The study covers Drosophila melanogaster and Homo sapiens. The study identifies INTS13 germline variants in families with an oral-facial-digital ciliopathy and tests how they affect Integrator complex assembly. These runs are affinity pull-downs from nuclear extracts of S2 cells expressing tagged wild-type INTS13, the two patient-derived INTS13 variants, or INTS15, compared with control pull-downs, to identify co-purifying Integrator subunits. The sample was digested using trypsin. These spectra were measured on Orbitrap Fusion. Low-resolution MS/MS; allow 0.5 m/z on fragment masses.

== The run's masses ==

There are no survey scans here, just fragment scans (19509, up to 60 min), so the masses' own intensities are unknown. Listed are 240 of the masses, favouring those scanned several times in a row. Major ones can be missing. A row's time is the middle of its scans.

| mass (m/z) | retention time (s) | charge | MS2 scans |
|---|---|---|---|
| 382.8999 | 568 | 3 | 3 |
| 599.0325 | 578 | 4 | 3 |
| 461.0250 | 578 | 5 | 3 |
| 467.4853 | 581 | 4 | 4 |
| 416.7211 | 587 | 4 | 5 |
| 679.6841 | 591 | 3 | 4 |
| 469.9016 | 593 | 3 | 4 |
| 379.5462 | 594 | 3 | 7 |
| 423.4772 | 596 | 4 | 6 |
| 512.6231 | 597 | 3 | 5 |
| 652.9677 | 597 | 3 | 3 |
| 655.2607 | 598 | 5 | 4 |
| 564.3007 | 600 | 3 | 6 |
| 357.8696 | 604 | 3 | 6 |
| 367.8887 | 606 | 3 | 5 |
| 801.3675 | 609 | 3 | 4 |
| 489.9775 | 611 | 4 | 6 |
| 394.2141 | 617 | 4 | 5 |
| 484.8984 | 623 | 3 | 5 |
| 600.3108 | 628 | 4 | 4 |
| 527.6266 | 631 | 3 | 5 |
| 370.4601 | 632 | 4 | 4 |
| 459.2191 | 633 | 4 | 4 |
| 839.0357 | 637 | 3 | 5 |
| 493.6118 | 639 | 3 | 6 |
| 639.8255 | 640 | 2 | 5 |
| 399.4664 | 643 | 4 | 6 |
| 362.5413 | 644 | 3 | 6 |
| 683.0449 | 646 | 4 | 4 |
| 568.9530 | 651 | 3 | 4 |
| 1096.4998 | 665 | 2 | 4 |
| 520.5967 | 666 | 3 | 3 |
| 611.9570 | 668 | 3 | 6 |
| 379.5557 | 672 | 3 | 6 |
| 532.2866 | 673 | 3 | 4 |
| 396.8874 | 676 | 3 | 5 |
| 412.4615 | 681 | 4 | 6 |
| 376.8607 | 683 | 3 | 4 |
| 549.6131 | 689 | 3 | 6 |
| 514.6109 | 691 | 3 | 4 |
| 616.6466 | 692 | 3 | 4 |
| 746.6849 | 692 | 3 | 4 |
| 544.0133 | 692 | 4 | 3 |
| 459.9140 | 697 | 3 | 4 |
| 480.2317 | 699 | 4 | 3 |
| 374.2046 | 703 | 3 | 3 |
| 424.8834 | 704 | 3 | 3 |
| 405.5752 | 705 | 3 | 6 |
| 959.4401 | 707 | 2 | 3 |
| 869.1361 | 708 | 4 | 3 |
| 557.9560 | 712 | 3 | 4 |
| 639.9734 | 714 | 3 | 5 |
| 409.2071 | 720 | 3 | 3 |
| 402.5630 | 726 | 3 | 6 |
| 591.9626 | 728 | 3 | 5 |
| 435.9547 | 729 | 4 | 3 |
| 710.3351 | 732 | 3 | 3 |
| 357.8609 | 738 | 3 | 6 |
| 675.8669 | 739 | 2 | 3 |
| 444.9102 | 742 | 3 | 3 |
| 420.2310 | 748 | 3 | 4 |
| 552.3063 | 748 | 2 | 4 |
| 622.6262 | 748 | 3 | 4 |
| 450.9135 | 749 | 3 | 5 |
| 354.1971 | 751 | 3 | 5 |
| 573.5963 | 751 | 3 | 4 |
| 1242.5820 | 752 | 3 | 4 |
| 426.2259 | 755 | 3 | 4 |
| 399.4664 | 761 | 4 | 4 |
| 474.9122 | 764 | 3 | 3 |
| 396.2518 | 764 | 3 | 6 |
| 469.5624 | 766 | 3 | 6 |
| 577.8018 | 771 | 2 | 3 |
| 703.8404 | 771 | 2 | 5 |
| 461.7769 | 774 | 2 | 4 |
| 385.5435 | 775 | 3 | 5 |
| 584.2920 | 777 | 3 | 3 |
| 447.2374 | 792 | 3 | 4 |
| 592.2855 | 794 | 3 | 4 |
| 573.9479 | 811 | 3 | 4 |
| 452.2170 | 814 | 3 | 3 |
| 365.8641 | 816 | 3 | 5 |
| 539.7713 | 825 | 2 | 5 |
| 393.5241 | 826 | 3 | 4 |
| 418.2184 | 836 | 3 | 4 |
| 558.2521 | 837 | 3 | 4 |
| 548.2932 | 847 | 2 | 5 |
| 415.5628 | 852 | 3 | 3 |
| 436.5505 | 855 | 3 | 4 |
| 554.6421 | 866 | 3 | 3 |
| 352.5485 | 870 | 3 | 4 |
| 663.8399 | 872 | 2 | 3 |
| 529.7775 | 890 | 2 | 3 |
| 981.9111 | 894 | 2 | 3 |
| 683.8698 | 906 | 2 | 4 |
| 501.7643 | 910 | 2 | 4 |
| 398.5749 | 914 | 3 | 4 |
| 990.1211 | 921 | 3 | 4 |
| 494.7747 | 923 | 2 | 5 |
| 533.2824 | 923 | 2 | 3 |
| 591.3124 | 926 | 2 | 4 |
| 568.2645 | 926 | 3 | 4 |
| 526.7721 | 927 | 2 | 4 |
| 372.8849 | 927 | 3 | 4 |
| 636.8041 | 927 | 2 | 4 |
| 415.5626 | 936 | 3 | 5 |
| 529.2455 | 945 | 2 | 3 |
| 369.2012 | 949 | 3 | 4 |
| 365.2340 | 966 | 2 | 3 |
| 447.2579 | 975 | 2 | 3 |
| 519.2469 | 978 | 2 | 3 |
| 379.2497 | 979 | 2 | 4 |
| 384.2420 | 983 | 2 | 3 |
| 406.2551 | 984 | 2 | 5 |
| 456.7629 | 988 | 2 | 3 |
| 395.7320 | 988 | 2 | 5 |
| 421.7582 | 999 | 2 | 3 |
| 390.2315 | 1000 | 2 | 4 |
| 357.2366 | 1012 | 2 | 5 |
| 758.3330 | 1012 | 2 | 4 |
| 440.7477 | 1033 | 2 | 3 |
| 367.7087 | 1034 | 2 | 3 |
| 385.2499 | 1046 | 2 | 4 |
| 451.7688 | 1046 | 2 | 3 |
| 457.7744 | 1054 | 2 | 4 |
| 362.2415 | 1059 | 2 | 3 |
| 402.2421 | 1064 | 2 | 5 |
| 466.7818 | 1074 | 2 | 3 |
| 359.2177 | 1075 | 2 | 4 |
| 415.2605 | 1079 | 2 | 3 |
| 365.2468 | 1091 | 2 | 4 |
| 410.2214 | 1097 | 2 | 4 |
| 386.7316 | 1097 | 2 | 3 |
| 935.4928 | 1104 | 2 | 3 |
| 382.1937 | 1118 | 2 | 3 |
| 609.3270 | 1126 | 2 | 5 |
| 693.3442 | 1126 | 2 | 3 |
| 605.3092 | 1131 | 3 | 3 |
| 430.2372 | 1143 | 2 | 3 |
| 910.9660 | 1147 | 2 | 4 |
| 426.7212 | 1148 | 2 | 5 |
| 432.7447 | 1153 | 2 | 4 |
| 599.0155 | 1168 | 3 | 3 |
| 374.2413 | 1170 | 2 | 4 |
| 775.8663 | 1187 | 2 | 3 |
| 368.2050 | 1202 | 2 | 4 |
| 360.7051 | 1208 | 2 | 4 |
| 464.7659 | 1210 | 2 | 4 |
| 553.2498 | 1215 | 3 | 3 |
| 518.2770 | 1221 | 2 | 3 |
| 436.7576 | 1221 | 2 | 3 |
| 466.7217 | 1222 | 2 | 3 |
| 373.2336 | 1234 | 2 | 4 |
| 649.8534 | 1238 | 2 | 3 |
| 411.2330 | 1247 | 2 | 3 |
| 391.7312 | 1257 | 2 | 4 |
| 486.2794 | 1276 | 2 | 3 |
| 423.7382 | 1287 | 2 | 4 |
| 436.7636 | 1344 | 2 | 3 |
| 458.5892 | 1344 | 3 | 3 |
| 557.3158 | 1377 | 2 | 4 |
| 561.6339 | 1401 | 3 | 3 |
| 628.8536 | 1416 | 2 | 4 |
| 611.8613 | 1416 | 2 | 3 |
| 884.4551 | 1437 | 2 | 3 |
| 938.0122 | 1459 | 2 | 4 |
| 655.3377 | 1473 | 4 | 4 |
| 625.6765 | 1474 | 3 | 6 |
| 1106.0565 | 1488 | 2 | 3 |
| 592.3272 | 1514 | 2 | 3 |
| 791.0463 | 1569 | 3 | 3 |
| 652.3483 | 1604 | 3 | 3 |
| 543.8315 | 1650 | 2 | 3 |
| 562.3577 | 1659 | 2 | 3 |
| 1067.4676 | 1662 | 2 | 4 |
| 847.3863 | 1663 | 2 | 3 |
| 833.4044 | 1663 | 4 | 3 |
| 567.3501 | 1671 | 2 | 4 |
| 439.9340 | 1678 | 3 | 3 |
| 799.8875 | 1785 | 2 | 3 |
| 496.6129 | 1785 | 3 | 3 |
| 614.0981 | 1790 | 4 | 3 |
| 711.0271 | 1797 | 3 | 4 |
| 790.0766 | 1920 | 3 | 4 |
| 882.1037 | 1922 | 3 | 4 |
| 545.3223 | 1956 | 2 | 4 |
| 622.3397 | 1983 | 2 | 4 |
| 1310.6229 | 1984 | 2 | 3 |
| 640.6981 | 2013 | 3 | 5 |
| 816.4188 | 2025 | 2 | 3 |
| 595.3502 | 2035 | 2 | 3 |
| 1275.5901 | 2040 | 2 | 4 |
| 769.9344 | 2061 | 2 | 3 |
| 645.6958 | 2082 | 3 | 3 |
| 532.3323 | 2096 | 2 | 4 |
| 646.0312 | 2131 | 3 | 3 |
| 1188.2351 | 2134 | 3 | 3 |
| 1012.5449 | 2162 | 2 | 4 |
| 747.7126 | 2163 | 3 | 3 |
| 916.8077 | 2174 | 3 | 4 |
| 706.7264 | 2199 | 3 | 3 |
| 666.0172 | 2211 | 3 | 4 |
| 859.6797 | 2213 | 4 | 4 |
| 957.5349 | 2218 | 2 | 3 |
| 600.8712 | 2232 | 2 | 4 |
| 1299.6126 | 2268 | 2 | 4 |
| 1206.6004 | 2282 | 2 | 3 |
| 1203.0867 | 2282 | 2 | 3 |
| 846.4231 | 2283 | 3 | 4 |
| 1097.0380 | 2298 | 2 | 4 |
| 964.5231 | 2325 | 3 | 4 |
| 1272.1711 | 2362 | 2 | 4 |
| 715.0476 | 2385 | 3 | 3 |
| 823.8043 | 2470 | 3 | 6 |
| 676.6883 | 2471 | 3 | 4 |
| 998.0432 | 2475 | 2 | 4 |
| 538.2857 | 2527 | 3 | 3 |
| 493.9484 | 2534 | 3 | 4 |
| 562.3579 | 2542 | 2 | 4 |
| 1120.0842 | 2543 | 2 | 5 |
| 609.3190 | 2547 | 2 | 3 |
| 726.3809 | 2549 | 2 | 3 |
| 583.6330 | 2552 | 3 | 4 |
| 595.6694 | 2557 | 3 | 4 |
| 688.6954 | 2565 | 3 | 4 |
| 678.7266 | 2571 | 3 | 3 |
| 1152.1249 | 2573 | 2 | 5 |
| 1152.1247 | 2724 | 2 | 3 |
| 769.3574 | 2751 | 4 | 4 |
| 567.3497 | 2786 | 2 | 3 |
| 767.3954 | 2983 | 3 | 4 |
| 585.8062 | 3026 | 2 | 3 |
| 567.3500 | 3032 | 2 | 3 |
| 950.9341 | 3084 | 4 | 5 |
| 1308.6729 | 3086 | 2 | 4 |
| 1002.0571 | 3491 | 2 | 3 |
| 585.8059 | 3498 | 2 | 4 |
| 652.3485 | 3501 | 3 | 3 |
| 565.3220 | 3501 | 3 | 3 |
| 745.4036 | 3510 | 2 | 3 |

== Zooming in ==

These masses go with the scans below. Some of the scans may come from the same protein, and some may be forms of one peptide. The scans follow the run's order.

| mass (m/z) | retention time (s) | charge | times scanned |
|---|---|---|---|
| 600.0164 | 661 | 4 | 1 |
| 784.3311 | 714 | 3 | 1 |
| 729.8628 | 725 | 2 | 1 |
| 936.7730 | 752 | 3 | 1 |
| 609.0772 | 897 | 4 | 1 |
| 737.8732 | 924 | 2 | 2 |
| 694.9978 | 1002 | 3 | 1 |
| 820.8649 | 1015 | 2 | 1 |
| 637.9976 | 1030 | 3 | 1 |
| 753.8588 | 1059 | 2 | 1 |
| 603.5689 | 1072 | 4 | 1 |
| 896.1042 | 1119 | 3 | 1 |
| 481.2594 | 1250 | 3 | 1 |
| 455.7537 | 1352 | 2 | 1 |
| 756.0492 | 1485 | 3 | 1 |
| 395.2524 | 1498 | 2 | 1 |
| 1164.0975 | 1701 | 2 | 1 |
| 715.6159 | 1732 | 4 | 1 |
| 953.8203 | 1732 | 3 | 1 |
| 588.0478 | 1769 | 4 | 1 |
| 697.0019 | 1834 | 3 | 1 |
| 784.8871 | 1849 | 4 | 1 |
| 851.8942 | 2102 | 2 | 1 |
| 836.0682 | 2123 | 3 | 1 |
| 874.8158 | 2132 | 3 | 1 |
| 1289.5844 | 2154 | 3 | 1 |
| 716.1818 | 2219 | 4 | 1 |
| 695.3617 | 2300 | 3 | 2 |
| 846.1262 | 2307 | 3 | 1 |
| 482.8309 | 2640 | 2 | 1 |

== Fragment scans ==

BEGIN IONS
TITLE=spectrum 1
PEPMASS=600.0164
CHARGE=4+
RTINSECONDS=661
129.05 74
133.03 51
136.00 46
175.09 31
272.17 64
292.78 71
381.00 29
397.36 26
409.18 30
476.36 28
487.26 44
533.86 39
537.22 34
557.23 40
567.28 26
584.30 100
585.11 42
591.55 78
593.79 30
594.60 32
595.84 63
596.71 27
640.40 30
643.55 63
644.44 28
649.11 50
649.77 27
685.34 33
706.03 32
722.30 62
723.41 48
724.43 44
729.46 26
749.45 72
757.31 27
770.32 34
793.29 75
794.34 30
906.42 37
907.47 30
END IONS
Possible identities:
1) EKHPDGESAC[+57.0215]GYC[+57.0215]LAGQQHPR (99%)
Annotated peaks:
m/z 136.00: imm(Y)
m/z 175.09: y1
m/z 272.17: y2
m/z 397.36: b7 2+ or y7 2+
m/z 409.18: y3
m/z 476.36: b9 2+
m/z 533.86: y9 2+
m/z 537.22: y4
m/z 595.84: p-H2O 4+
m/z 643.55: y11 2+
m/z 722.30: y6
m/z 793.29: b7 or y7
m/z 906.42: y8

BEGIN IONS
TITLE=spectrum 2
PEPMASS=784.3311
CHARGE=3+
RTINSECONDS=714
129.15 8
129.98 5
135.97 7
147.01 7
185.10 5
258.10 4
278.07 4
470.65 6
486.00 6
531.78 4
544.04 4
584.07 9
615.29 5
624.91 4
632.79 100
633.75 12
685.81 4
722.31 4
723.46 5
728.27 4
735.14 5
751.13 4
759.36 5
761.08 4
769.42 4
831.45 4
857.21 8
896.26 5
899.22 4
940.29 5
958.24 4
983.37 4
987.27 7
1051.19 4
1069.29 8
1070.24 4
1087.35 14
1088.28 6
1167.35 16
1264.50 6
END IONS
Possible identities:
1) STHC[+57.0215]NQETEPPSSSSSEVEMK (99%)
Annotated peaks:
m/z 147.01: y1
m/z 278.07: y2
m/z 486.00: b4
m/z 544.04: b9 2+
m/z 584.07: y11 2+ or b10-NH3 2+
m/z 632.79: y12 2+
m/z 722.31: y6
m/z 857.21: b7
m/z 896.26: y8
m/z 940.29: b8-H2O
m/z 958.24: b8
m/z 983.37: y9
m/z 1069.29: b9-H2O
m/z 1087.35: b9
m/z 1088.28: b9 13C
m/z 1167.35: y11
m/z 1264.50: y12

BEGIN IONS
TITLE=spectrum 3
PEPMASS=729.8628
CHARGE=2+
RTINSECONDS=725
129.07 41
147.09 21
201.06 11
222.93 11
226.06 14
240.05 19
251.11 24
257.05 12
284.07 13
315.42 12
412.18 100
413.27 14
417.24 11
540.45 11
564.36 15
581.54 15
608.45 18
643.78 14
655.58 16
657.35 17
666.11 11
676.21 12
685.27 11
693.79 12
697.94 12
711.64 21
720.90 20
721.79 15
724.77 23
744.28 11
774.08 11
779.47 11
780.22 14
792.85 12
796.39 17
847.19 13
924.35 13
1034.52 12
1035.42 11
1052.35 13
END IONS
Possible identities:
1) MFQQQQQQPPAK (98%)
Annotated peaks:
m/z 129.07: y1-H2O
m/z 147.09: y1
m/z 201.06: y2-NH3
m/z 251.11: a2
m/z 412.18: y4
m/z 413.27: y4 13C
m/z 720.90: p-H2O 2+
m/z 796.39: y7
m/z 924.35: y8
m/z 1034.52: y9-H2O
m/z 1052.35: y9

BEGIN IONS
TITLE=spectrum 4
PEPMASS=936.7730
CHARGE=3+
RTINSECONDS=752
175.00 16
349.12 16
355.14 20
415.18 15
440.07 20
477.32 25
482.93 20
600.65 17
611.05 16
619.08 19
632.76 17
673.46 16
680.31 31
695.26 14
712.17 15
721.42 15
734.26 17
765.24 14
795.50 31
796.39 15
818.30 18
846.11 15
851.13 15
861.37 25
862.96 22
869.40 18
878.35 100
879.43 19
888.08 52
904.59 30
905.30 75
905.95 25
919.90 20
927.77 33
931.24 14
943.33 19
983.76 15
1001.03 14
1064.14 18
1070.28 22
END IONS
Possible identities:
1) TTTATTQEQEQPEQQTQPTTTETTK (60%)
Annotated peaks:
m/z 175.00: a2 or y3 2+
m/z 349.12: y3
m/z 673.46: y12-H2O 2+
m/z 680.31: y6
m/z 795.50: y14 2+
m/z 861.37: y8-NH3
m/z 878.35: y8
m/z 879.43: y8 13C

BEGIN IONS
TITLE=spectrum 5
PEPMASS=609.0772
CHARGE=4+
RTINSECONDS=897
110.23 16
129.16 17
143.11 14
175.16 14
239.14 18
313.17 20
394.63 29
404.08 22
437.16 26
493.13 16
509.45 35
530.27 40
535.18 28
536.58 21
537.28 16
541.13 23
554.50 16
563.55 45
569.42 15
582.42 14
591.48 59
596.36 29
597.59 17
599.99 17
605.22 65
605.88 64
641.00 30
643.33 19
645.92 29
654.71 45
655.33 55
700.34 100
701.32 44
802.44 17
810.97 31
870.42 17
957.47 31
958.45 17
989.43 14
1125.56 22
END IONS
Possible identities:
1) HTAQVAAHQQHVPASGIGLNLQR (99%)
Annotated peaks:
m/z 175.16: y1
m/z 239.14: b2
m/z 404.08: b11 3+
m/z 437.16: b12 3+
m/z 493.13: b14 3+
m/z 530.27: y4
m/z 536.58: b10 2+
m/z 537.28: b5
m/z 541.13: b16 3+
m/z 554.50: y11-H2O 2+
m/z 563.55: y11 2+
m/z 596.36: b11-H2O 2+
m/z 605.22: b11 2+
m/z 643.33: y5
m/z 645.92: b12-H2O 2+
m/z 655.33: b12 2+
m/z 700.34: y6
m/z 701.32: y6 13C
m/z 810.97: b16 2+
m/z 870.42: y8
m/z 957.47: y9
m/z 958.45: y9 13C
m/z 1125.56: y11

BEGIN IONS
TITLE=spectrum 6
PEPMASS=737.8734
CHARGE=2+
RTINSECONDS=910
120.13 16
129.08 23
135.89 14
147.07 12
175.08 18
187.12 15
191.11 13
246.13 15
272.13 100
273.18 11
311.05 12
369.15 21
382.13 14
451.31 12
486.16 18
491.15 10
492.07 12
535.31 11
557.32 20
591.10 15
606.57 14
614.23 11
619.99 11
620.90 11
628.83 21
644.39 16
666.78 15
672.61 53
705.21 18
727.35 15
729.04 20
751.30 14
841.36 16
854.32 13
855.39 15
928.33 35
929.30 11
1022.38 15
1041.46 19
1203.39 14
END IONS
Possible identities:
1) AFSQLSNLQSHSR (99%)
Annotated peaks:
m/z 120.13: imm(F)
m/z 175.08: y1
m/z 191.11: a2
m/z 382.13: y3-NH3
m/z 486.16: y4
m/z 614.23: y5
m/z 628.83: y11 2+
m/z 727.35: y6
m/z 729.04: p-H2O 2+
m/z 841.36: y7
m/z 928.33: y8
m/z 929.30: y8 13C
m/z 1041.46: y9

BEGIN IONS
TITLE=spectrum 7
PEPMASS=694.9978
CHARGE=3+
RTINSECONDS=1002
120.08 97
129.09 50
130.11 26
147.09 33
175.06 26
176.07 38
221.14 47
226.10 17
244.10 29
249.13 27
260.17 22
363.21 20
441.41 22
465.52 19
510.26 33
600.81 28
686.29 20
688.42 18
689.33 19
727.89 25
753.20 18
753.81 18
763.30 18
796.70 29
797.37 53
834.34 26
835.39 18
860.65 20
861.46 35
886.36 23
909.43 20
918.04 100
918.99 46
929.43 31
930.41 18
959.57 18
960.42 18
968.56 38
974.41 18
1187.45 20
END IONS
Possible identities:
1) FTNQSASREDIAMDQEIK (90%)
Annotated peaks:
m/z 120.08: imm(F)
m/z 129.09: y1-H2O
m/z 147.09: y1
m/z 221.14: a2
m/z 249.13: b2
m/z 260.17: y2
m/z 363.21: b3
m/z 689.33: p-H2O 3+
m/z 753.81: y13 2+
m/z 763.30: y6
m/z 797.37: y14 2+
m/z 834.34: y7
m/z 835.39: y7 13C
m/z 860.65: y15 2+
m/z 909.43: y16-NH3 2+ or y16-H2O 2+
m/z 918.04: y16 2+
m/z 929.43: y8-H2O
m/z 930.41: y8-H2O 13C
m/z 959.57: y17-H2O 2+
m/z 968.56: y17 2+

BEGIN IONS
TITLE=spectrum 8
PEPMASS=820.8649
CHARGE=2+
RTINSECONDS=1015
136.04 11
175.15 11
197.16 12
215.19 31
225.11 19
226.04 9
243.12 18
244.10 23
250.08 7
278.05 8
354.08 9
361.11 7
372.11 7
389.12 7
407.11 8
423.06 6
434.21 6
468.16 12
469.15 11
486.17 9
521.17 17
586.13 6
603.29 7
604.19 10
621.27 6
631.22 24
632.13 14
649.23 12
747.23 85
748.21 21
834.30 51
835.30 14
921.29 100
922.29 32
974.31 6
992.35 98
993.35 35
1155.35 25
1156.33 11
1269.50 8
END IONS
Possible identities:
1) ELENYASSPESC[+57.0215]VR (99%)
Annotated peaks:
m/z 136.04: imm(Y)
m/z 175.15: y1
m/z 215.19: a2
m/z 225.11: b2-H2O
m/z 243.12: b2
m/z 354.08: b3-H2O
m/z 372.11: b3
m/z 434.21: y3
m/z 468.16: b4-H2O
m/z 486.17: b4
m/z 521.17: y4
m/z 621.27: a5
m/z 631.22: b5-H2O
m/z 649.23: b5
m/z 747.23: y6
m/z 748.21: y6 13C
m/z 834.30: y7
m/z 835.30: y7 13C
m/z 921.29: y8
m/z 922.29: y8 13C
m/z 992.35: y9
m/z 993.35: y9 13C
m/z 1155.35: y10
m/z 1156.33: y10 13C
m/z 1269.50: y11

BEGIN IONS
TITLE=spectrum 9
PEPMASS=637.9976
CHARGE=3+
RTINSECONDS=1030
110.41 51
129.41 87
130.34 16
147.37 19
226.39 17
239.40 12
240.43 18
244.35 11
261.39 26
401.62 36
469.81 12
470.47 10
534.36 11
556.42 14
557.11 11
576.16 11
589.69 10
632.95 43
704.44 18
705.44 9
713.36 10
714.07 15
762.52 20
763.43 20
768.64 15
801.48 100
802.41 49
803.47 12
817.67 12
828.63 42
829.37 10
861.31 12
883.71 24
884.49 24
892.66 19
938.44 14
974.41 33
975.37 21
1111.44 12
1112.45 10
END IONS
Possible identities:
1) KQMVC[+57.0215]DVLHPGLSSVNK (99%)
Annotated peaks:
m/z 110.41: imm(H)
m/z 129.41: b2 2+
m/z 147.37: y1
m/z 244.35: b4 2+
m/z 261.39: y2
m/z 401.62: y8 2+
m/z 469.81: y9 2+
m/z 534.36: y5
m/z 556.42: b9 2+
m/z 576.16: y11 2+
m/z 704.44: y7
m/z 705.44: y7 13C
m/z 713.36: y13 2+
m/z 762.52: b6
m/z 801.48: y8
m/z 802.41: y8 13C
m/z 817.67: b15-H2O 2+
m/z 828.63: y15 2+
m/z 861.31: b7
m/z 883.71: b16 2+ or y16-H2O 2+
m/z 892.66: y16 2+
m/z 938.44: y9
m/z 974.41: b8
m/z 975.37: b8 13C
m/z 1111.44: b9
m/z 1112.45: b9 13C

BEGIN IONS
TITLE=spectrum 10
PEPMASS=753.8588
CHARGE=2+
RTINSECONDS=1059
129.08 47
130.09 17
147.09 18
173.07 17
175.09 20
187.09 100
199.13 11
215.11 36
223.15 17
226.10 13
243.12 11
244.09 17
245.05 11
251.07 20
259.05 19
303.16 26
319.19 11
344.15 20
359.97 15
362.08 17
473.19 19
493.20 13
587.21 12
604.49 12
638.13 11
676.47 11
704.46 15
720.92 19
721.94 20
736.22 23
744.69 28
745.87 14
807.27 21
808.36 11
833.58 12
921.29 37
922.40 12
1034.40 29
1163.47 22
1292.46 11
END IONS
Possible identities:
1) TIEELNANEMGSAK (99%)
Annotated peaks:
m/z 129.08: y1-H2O
m/z 147.09: y1
m/z 187.09: a2
m/z 215.11: b2
m/z 344.15: b3
m/z 362.08: y4
m/z 473.19: b4
m/z 493.20: y5
m/z 736.22: y7
m/z 744.69: p-H2O 2+
m/z 807.27: y8
m/z 808.36: y8 13C
m/z 921.29: y9
m/z 922.40: y9 13C
m/z 1034.40: y10
m/z 1163.47: y11
m/z 1292.46: y12

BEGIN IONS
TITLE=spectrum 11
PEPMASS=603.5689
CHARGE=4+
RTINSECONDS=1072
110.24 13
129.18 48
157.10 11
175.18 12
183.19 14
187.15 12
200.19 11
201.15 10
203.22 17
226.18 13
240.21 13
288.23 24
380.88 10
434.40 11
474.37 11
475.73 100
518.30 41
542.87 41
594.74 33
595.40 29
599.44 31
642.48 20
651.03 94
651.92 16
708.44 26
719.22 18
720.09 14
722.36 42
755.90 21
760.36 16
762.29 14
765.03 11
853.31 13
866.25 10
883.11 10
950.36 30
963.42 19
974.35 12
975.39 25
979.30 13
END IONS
Against scan 9, this peptide measures about 499.28 Da heavier. The peaks in common include scan 9's b2 2+, b6 and b8. Shifted by that mass, divided by the ion's charge: scan 9's y2 to 760.36 (y6 here), y8 2+ to 651.03 (y12 2+ here), y13 2+ to 963.42 (y17 2+ here).
Possible identities:
1) KQMVC[+57.0215]DVLHPGLSSVNKTEIR (99%)
Annotated peaks:
m/z 110.24: imm(H)
m/z 129.18: b2 2+
m/z 157.10: y1-H2O
m/z 175.18: y1
m/z 240.21: b2-NH3
m/z 288.23: y2
m/z 380.88: y6 2+
m/z 434.40: y12 3+
m/z 518.30: y4
m/z 599.44: p-H2O 4+
m/z 651.03: y12 2+
m/z 719.22: y19 3+ or y13 2+
m/z 760.36: y6
m/z 762.29: b6
m/z 883.11: y16 2+
m/z 963.42: y17 2+
m/z 974.35: b8

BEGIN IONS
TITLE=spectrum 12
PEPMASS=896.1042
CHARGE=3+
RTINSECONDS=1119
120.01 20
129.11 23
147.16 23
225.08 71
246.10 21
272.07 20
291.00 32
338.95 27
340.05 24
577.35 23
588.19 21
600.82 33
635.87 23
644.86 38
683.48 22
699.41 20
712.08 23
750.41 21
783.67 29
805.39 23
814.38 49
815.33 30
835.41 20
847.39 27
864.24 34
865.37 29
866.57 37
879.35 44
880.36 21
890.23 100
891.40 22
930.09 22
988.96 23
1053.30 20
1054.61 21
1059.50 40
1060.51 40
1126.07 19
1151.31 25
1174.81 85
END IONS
Possible identities:
1) HSNPGSSGIQDAHPNQPGAAADAFLVK (90%)
Annotated peaks:
m/z 120.01: imm(F)
m/z 129.11: y1-H2O
m/z 147.16: y1
m/z 225.08: b2
m/z 246.10: y2
m/z 291.00: b6 2+
m/z 338.95: b3
m/z 577.35: y5
m/z 635.87: b13-H2O 2+
m/z 644.86: b13 2+
m/z 750.41: b15 2+
m/z 783.67: y24 3+
m/z 805.39: b16-H2O 2+
m/z 814.38: b16 2+
m/z 847.39: b26 3+
m/z 890.23: p-H2O 3+
m/z 988.96: b21-H2O 2+
m/z 1059.50: y11
m/z 1126.07: y23 2+
m/z 1151.31: b12
m/z 1174.81: y24 2+

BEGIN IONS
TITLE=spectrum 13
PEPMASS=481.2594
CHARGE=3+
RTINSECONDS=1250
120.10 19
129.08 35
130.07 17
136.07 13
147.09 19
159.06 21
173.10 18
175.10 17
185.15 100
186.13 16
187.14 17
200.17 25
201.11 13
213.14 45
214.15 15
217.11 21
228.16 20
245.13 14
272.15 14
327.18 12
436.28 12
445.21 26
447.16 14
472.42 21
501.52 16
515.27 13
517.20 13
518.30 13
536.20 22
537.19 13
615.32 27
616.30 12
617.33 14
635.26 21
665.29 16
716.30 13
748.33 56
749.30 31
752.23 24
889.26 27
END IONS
Possible identities:
1) LVNLIHSMGGC[+57.0215]IK (99%)
Annotated peaks:
m/z 129.08: y1-H2O
m/z 147.09: y1
m/z 185.15: a2
m/z 213.14: b2
m/z 327.18: b3
m/z 445.21: y8 2+
m/z 517.20: y5-NH3
m/z 615.32: y11 2+
m/z 665.29: y6
m/z 752.23: y7
m/z 889.26: y8

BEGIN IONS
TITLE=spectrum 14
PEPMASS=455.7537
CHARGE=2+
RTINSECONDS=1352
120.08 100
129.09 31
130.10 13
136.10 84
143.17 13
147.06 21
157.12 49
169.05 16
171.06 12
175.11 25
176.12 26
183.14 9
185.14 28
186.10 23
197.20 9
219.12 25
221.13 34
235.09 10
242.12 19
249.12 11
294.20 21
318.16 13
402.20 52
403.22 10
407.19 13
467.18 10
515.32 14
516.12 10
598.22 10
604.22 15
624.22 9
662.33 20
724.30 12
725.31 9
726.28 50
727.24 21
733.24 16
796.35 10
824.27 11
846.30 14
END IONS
Possible identities:
1) FTFLPSAK (65%)
Annotated peaks:
m/z 129.09: y1-H2O
m/z 147.06: y1
m/z 221.13: a2
m/z 249.12: b2
m/z 402.20: y4
m/z 403.22: y4 13C
m/z 515.32: y5
m/z 662.33: y6

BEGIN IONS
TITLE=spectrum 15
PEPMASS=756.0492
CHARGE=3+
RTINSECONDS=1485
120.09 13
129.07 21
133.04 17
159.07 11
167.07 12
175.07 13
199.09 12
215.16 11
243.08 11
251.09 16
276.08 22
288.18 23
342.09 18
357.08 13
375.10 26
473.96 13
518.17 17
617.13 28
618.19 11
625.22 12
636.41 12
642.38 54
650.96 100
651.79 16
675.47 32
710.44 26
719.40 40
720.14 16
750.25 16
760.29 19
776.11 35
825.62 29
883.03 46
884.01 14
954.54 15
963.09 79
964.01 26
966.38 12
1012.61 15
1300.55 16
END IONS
Compared with scan 11, this peptide measures about 145.12 Da lighter. Recurring here: that scan's y1, y2, y4, y6, y12 2+, y16 2+ and y17 2+. Moved by the same mass: that scan's b6 to 617.13 (b5 here).
Possible identities:
1) [-17.0265]-QMVC[+57.0215]DVLHPGLSSVNKTEIR (99%)
Annotated peaks:
m/z 175.07: y1
m/z 243.08: b2
m/z 288.18: y2
m/z 342.09: b3
m/z 518.17: y4
m/z 617.13: b5
m/z 618.19: b5 13C
m/z 642.38: y17 3+
m/z 650.96: y12 2+
m/z 675.47: y18 3+
m/z 710.44: y13-H2O 2+
m/z 719.40: y13 2+
m/z 750.25: p-H2O 3+
m/z 760.29: y6
m/z 776.11: y14 2+
m/z 825.62: y15 2+
m/z 883.03: y16 2+
m/z 963.09: y17 2+
m/z 966.38: b8
m/z 1012.61: y18 2+
m/z 1300.55: y12

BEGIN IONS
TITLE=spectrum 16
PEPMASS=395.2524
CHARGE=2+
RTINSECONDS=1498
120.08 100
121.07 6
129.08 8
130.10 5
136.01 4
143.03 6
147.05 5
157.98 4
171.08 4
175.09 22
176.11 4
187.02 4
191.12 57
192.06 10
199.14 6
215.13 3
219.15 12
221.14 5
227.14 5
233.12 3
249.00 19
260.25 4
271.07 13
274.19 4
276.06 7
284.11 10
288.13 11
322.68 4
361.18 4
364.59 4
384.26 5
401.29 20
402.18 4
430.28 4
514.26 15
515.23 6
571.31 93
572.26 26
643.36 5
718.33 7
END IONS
Possible identities:
1) AFGLLLR (99%)
Annotated peaks:
m/z 120.08: imm(F)
m/z 157.98: y1-NH3
m/z 175.09: y1
m/z 191.12: a2
m/z 219.15: b2
m/z 271.07: y2-NH3
m/z 276.06: b3
m/z 288.13: y2
m/z 361.18: a4
m/z 384.26: y3-NH3
m/z 401.29: y3
m/z 402.18: y3 13C
m/z 514.26: y4
m/z 515.23: y4 13C
m/z 571.31: y5
m/z 572.26: y5 13C
m/z 718.33: y6

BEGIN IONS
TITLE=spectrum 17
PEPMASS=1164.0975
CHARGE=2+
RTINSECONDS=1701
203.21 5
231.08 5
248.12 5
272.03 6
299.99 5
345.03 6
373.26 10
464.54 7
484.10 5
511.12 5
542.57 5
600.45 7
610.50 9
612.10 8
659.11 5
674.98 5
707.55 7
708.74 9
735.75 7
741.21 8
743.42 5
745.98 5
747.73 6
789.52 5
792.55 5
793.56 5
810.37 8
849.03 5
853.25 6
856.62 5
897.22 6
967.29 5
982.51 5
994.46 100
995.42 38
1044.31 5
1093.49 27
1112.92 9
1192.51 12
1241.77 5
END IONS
Possible identities:
1) SSSPSTQSEMLVVPPLSVQPTR (90%)
Annotated peaks:
m/z 373.26: y3
m/z 484.10: y4-NH3
m/z 600.45: y5
m/z 897.22: y8
m/z 994.46: y9
m/z 995.42: y9 13C
m/z 1093.49: y10
m/z 1192.51: y11

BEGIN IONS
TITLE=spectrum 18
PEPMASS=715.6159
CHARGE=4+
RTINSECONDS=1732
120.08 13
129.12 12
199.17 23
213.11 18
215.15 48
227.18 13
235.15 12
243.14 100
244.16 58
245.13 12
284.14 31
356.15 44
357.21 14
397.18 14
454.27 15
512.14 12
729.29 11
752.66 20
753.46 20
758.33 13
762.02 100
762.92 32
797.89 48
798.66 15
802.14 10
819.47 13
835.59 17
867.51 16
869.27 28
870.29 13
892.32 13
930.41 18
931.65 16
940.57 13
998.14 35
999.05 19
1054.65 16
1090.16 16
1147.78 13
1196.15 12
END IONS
Possible identities:
1) IEILPDALDELDPHSHTAYSSTPLPK (99%)
Annotated peaks:
m/z 129.12: y1-H2O
m/z 215.15: a2
m/z 235.15: b4 2+
m/z 243.14: b2
m/z 244.16: y2
m/z 356.15: b3
m/z 357.21: y3
m/z 454.27: y4
m/z 729.29: y7
m/z 762.02: y14 2+
m/z 797.89: y22 3+
m/z 819.47: y15 2+
m/z 892.32: y8
m/z 940.57: y17 2+
m/z 998.14: y18 2+
m/z 1054.65: y19 2+
m/z 1090.16: y20 2+
m/z 1147.78: y21 2+
m/z 1196.15: y22 2+

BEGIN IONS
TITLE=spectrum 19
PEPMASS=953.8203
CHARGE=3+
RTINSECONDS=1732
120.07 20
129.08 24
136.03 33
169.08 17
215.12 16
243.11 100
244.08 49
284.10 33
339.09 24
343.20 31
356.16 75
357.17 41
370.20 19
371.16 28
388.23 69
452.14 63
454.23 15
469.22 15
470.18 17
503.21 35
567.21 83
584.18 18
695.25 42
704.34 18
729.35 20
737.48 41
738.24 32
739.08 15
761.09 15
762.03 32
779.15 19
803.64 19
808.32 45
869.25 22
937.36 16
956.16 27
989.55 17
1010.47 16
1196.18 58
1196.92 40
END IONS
Same neutral mass as scan 18, in a different charge state and at about the same time. The peaks in common include scan 18's b2, b3, y2, y3, y4, y7, y14 2+ and y22 2+.
Possible identities:
1) IEILPDALDELDPHSHTAYSSTPLPK (90%)
Annotated peaks:
m/z 129.08: y1-H2O
m/z 136.03: imm(Y)
m/z 215.12: a2
m/z 243.11: b2
m/z 244.08: y2
m/z 339.09: y3-H2O or b3-NH3
m/z 356.16: b3
m/z 357.17: y3
m/z 454.23: y4
m/z 469.22: b4
m/z 704.34: y13-H2O 2+
m/z 729.35: y7
m/z 762.03: y14 2+
m/z 1196.18: y22 2+

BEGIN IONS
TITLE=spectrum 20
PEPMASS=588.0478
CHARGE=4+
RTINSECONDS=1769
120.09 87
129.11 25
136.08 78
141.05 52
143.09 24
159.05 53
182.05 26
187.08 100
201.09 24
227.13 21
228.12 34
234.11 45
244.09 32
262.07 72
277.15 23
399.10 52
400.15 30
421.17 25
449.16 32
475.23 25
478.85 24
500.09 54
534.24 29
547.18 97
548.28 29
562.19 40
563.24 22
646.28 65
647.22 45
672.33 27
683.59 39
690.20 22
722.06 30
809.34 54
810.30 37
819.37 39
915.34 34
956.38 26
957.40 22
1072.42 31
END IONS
Possible identities:
1) ADDPTMHLVINADFYVFRPK (99%)
Annotated peaks:
m/z 120.09: imm(F)
m/z 136.08: imm(Y)
m/z 159.05: a2
m/z 187.08: b2
m/z 201.09: y3 2+
m/z 227.13: y2-NH3
m/z 244.09: y2
m/z 399.10: b4
m/z 400.15: y3
m/z 478.85: y7 2+
m/z 500.09: b5
m/z 547.18: y4 or b10 2+
m/z 646.28: y5
m/z 683.59: y17 3+
m/z 809.34: y6
m/z 810.30: y6 13C
m/z 956.38: y7

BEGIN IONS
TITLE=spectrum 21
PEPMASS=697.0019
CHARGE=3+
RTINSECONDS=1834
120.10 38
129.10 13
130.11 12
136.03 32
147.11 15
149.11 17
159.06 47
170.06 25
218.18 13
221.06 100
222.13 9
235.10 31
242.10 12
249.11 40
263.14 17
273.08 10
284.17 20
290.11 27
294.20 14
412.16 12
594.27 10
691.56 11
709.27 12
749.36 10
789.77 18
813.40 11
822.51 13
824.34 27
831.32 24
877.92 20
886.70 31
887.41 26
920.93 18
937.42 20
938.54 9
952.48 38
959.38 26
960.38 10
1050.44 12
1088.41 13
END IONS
Possible identities:
1) TFYVLDDFEGASFEAIHK (99%)
Annotated peaks:
m/z 120.10: imm(F)
m/z 129.10: y1-H2O
m/z 136.03: imm(Y)
m/z 147.11: y1
m/z 221.06: a2
m/z 235.10: y4 2+
m/z 249.11: b2
m/z 284.17: y2
m/z 412.16: b3
m/z 594.27: b10 2+
m/z 789.77: y14 2+
m/z 813.40: y7-H2O
m/z 831.32: y7
m/z 920.93: y16 2+
m/z 959.38: y9
m/z 960.38: y9 13C
m/z 1088.41: y10

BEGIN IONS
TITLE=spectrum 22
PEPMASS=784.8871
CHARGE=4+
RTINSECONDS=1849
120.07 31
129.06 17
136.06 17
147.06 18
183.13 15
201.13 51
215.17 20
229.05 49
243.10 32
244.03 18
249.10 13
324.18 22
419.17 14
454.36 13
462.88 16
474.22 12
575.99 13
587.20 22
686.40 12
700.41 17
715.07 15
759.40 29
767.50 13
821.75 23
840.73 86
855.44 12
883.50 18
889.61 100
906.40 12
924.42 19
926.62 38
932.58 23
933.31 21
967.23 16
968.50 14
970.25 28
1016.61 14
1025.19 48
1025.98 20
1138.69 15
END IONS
Possible identities:
1) EVIEFGGENIDFDKDGYNGLSHLINNVK (99%)
Annotated peaks:
m/z 120.07: imm(F)
m/z 129.06: y1-H2O
m/z 136.06: imm(Y)
m/z 147.06: y1
m/z 201.13: a2
m/z 229.05: b2
m/z 324.18: b3-H2O
m/z 419.17: y7 2+
m/z 462.88: y8 2+
m/z 474.22: y4
m/z 587.20: y5
m/z 686.40: y12 2+
m/z 700.41: y6
m/z 715.07: y13 2+
m/z 759.40: y20 3+
m/z 840.73: y23 3+
m/z 883.50: b16 2+
m/z 889.61: y24 3+
m/z 906.40: y8-H2O
m/z 924.42: y8
m/z 926.62: b25 3+
m/z 932.58: y25 3+
m/z 970.25: y26 3+
m/z 1025.19: y18 2+
m/z 1138.69: y20 2+

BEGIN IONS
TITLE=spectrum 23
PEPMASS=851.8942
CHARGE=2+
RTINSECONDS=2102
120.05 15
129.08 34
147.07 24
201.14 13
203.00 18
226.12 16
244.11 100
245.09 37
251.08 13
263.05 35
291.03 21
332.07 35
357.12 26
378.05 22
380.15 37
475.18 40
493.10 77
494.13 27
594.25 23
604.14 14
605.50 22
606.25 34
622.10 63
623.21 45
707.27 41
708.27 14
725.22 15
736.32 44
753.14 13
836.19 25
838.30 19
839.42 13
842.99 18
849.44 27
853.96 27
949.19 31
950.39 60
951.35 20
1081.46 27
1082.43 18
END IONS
Possible identities:
1) C[+39.9949]FSDEMTLLEHIPK (75%)
Annotated peaks:
m/z 120.05: imm(F)
m/z 129.08: y1-H2O
m/z 147.07: y1
m/z 226.12: y2-H2O
m/z 244.11: y2
m/z 263.05: a2
m/z 291.03: b2
m/z 357.12: y3
m/z 378.05: b3
m/z 493.10: b4
m/z 604.14: b5-H2O
m/z 606.25: y10 2+ or y5-NH3
m/z 622.10: b5
m/z 707.27: y12 2+
m/z 736.32: y6
m/z 753.14: b6
m/z 836.19: b7-H2O
m/z 842.99: p-H2O 2+
m/z 849.44: y7
m/z 949.19: b8-H2O
m/z 950.39: y8
m/z 951.35: y8 13C
m/z 1081.46: y9
m/z 1082.43: y9 13C

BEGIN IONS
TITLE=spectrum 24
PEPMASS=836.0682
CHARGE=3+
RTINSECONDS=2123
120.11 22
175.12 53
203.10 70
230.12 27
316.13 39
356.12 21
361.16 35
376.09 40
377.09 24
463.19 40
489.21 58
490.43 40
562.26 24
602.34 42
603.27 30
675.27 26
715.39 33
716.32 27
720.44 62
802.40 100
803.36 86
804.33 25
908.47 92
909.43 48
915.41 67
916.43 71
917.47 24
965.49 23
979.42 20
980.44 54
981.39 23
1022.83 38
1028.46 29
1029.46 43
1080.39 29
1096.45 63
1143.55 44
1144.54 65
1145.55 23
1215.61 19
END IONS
Possible identities:
1) MAIFDIFNDIEGC[+57.0215]PAHLVSSNR (99%)
Annotated peaks:
m/z 120.11: imm(F)
m/z 175.12: y1
m/z 203.10: b2
m/z 316.13: b3
m/z 376.09: y3
m/z 463.19: y4 or b4
m/z 562.26: y5
m/z 675.27: y6
m/z 720.44: y13 2+
m/z 908.47: y16 2+
m/z 916.43: b16 2+
m/z 980.44: y9
m/z 981.39: y9 13C
m/z 1022.83: y18 2+ or b18 2+
m/z 1096.45: y19 2+

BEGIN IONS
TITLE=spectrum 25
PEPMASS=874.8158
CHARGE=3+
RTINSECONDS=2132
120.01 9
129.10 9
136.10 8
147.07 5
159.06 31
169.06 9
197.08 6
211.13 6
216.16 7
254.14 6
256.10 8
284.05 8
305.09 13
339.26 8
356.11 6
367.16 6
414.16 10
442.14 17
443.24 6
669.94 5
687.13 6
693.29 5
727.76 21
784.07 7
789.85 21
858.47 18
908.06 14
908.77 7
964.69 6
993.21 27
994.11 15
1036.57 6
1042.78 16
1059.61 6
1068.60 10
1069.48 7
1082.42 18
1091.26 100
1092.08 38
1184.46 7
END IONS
Possible identities:
1) VGVWPVGLVGGLMVERPLLTEDGTK (90%)
Annotated peaks:
m/z 129.10: a2 or y1-H2O
m/z 147.07: y1
m/z 159.06: imm(W)
m/z 256.10: b3
m/z 305.09: y3
m/z 414.16: a4
m/z 442.14: b4
m/z 443.24: b4 13C
m/z 727.76: y21 3+
m/z 789.85: y22 3+
m/z 858.47: y16 2+ or y8-H2O
m/z 908.06: y17 2+
m/z 993.21: y19 2+
m/z 1042.78: y20 2+
m/z 1082.42: y21-H2O 2+ or y21-NH3 2+
m/z 1091.26: y21 2+
m/z 1184.46: y22 2+

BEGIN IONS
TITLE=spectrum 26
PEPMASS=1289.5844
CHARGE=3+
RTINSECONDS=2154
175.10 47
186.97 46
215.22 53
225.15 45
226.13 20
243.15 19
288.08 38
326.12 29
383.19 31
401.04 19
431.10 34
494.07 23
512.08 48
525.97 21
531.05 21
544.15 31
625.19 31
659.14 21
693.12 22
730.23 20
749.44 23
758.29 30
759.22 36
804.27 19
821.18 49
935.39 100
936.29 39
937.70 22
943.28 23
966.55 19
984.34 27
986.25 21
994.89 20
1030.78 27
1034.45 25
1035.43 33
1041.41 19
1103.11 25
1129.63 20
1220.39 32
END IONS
Possible identities:
1) ELGETLTDEELREMIDEADLDNDGEVNQEEFLR (90%)
Annotated peaks:
m/z 175.10: y1
m/z 215.22: a2 or b4 2+
m/z 243.15: b2
m/z 288.08: y2
m/z 401.04: a4
m/z 512.08: b5-H2O
m/z 625.19: b6-H2O
m/z 693.12: y5
m/z 758.29: b13 2+
m/z 804.27: y6-NH3
m/z 821.18: y6
m/z 935.39: y7
m/z 936.29: y7 13C
m/z 937.70: b16 2+
m/z 1034.45: y8
m/z 1220.39: y10

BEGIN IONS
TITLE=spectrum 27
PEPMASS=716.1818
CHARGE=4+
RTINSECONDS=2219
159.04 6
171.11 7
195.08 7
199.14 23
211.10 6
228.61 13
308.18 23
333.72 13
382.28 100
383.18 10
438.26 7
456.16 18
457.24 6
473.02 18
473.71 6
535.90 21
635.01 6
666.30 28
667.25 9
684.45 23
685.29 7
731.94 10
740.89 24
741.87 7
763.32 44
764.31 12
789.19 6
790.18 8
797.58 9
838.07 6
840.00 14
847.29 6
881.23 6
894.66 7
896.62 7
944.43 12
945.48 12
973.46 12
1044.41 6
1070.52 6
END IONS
Possible identities: unidentified

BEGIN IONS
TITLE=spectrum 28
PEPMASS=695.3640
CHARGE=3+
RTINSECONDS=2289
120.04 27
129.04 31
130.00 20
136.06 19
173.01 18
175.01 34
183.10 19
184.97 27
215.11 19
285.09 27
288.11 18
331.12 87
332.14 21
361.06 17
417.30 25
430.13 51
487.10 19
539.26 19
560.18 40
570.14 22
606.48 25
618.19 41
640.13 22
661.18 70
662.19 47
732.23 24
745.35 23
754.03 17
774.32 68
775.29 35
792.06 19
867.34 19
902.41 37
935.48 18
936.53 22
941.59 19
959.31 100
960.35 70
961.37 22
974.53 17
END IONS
Possible identities: no peptide assigned

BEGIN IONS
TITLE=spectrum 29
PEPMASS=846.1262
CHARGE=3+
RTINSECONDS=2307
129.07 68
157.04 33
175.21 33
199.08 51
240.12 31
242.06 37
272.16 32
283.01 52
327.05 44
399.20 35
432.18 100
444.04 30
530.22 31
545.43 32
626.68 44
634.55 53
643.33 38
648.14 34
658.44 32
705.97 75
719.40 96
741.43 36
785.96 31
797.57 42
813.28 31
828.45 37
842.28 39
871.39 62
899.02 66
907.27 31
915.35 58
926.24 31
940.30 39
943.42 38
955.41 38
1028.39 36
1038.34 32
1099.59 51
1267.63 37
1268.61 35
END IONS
Possible identities:
1) LLDANSESLPTQPAAIEQLLGSLR (90%)
Annotated peaks:
m/z 157.04: y1-H2O
m/z 175.21: y1
m/z 199.08: a2
m/z 432.18: y4
m/z 545.43: y5
m/z 634.55: y12 2+
m/z 658.44: y6
m/z 719.40: b14 2+
m/z 797.57: y15 2+
m/z 813.28: b8-NH3
m/z 915.35: y8
m/z 940.30: b18 2+
m/z 943.42: b9
m/z 1028.39: y9
m/z 1099.59: y10
m/z 1267.63: y12
m/z 1268.61: y12 13C

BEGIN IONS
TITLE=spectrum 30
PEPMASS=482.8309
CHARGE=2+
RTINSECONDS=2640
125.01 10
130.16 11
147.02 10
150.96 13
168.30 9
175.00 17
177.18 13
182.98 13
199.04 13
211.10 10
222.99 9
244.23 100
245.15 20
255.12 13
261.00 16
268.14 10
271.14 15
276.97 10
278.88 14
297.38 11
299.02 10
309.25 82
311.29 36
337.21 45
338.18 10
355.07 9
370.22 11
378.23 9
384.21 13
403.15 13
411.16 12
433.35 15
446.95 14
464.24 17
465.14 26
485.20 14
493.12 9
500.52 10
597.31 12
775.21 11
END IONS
Possible identities:
1) VIKAVLPPK (35%)
Annotated peaks:
m/z 130.16: y1-NH3
m/z 147.02: y1
m/z 244.23: y2
m/z 433.35: y8 2+

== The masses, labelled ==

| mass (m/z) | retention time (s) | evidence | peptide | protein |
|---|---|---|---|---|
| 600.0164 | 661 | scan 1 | EKHPDGESAC[+57.0215]GYC[+57.0215]LAGQQHPR | zfh2 |
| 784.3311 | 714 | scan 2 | STHC[+57.0215]NQETEPPSSSSSEVEMK | zfh2 |
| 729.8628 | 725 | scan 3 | MFQQQQQQPPAK | SD06668p (Q9VC54) |
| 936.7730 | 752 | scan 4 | TTTATTQEQEQPEQQTQPTTTETTK (uncertain) | Msp300, if the peptide is right |
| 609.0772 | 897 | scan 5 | HTAQVAAHQQHVPASGIGLNLQR | sqz |
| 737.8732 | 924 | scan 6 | AFSQLSNLQSHSR | sqz (or a close relative) |
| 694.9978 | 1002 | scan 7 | FTNQSASREDIAMDQEIK | Polr1F |
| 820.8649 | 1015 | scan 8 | ELENYASSPESC[+57.0215]VR | Polr1F |
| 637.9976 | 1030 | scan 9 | KQMVC[+57.0215]DVLHPGLSSVNK | RpS24 |
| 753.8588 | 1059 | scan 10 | TIEELNANEMGSAK | CtsF |
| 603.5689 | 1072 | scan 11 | KQMVC[+57.0215]DVLHPGLSSVNKTEIR | RpS24 |
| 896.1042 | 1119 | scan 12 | HSNPGSSGIQDAHPNQPGAAADAFLVK | zfh1 |
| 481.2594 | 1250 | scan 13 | LVNLIHSMGGC[+57.0215]IK | pbl |
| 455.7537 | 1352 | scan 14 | FTFLPSAK (uncertain) | gfzf, if the peptide is right |
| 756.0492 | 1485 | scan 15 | [-17.0265]-QMVC[+57.0215]DVLHPGLSSVNKTEIR | RpS24 |
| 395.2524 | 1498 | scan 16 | AFGLLLR | pbl |
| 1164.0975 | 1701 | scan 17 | SSSPSTQSEMLVVPPLSVQPTR | pbl |
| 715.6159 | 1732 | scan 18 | IEILPDALDELDPHSHTAYSSTPLPK | gfzf |
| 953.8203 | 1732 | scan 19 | IEILPDALDELDPHSHTAYSSTPLPK | gfzf |
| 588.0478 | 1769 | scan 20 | ADDPTMHLVINADFYVFRPK | Polr1F |
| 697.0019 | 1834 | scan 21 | TFYVLDDFEGASFEAIHK | pbl |
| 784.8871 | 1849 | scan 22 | EVIEFGGENIDFDKDGYNGLSHLINNVK | RPA3 |
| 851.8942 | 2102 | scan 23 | C[+39.9949]FSDEMTLLEHIPK (uncertain) | sqz, if the peptide is right |
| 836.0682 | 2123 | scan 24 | MAIFDIFNDIEGC[+57.0215]PAHLVSSNR | pbl |
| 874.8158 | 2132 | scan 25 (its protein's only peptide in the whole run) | VGVWPVGLVGGLMVERPLLTEDGTK | GlcAT-I (rests on one peptide) |
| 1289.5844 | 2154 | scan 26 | ELGETLTDEELREMIDEADLDNDGEVNQEEFLR | RE19335p (Q8SXJ8) |
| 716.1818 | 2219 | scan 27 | unassigned | - |
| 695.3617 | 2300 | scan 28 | unassigned | - |
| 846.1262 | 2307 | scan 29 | LLDANSESLPTQPAAIEQLLGSLR | Msp300 |
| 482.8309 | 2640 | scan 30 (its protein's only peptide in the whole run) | VIKAVLPPK (only a guess) | Uncharacterized protein, isoform F (M9PBR6), if the peptide is right (rests on one peptide) |

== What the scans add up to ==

- Scans 1 and 2: 2 peptides of Zinc finger protein 2 (zfh2, P28167, Drosophila melanogaster). These scans cover residues 332-352 and 580-600 of its 3005 residues.
- Scans 5 and 6: 2 peptides of Zinc finger protein squeeze (sqz, Q9VDZ3, Drosophila melanogaster). These scans cover residues 224-236 and 308-330 of its 535 residues. 1 of the peptides could also come from a close relative. Scan 23 may belong here too.
- Scans 7, 8 and 20: 3 peptides of RNA polymerase I subunit F (Polr1F, Q9VM72, Drosophila melanogaster). These scans cover residues 15-28, 87-106 and 137-154 of its 253 residues.
- Scans 9, 11 and 15: 3 peptides of 40S ribosomal protein S24 (RpS24, Q9W229, Drosophila melanogaster). These scans cover residues 22-42 of its 131 residues.
- Scans 13, 16, 17, 21 and 24: 5 peptides of Pebble, isoform B (pbl, Q8IQ97, Drosophila melanogaster). These scans cover residues 64-81, 133-145, 1041-1062, 1138-1144 and 1281-1302 of its 1311 residues.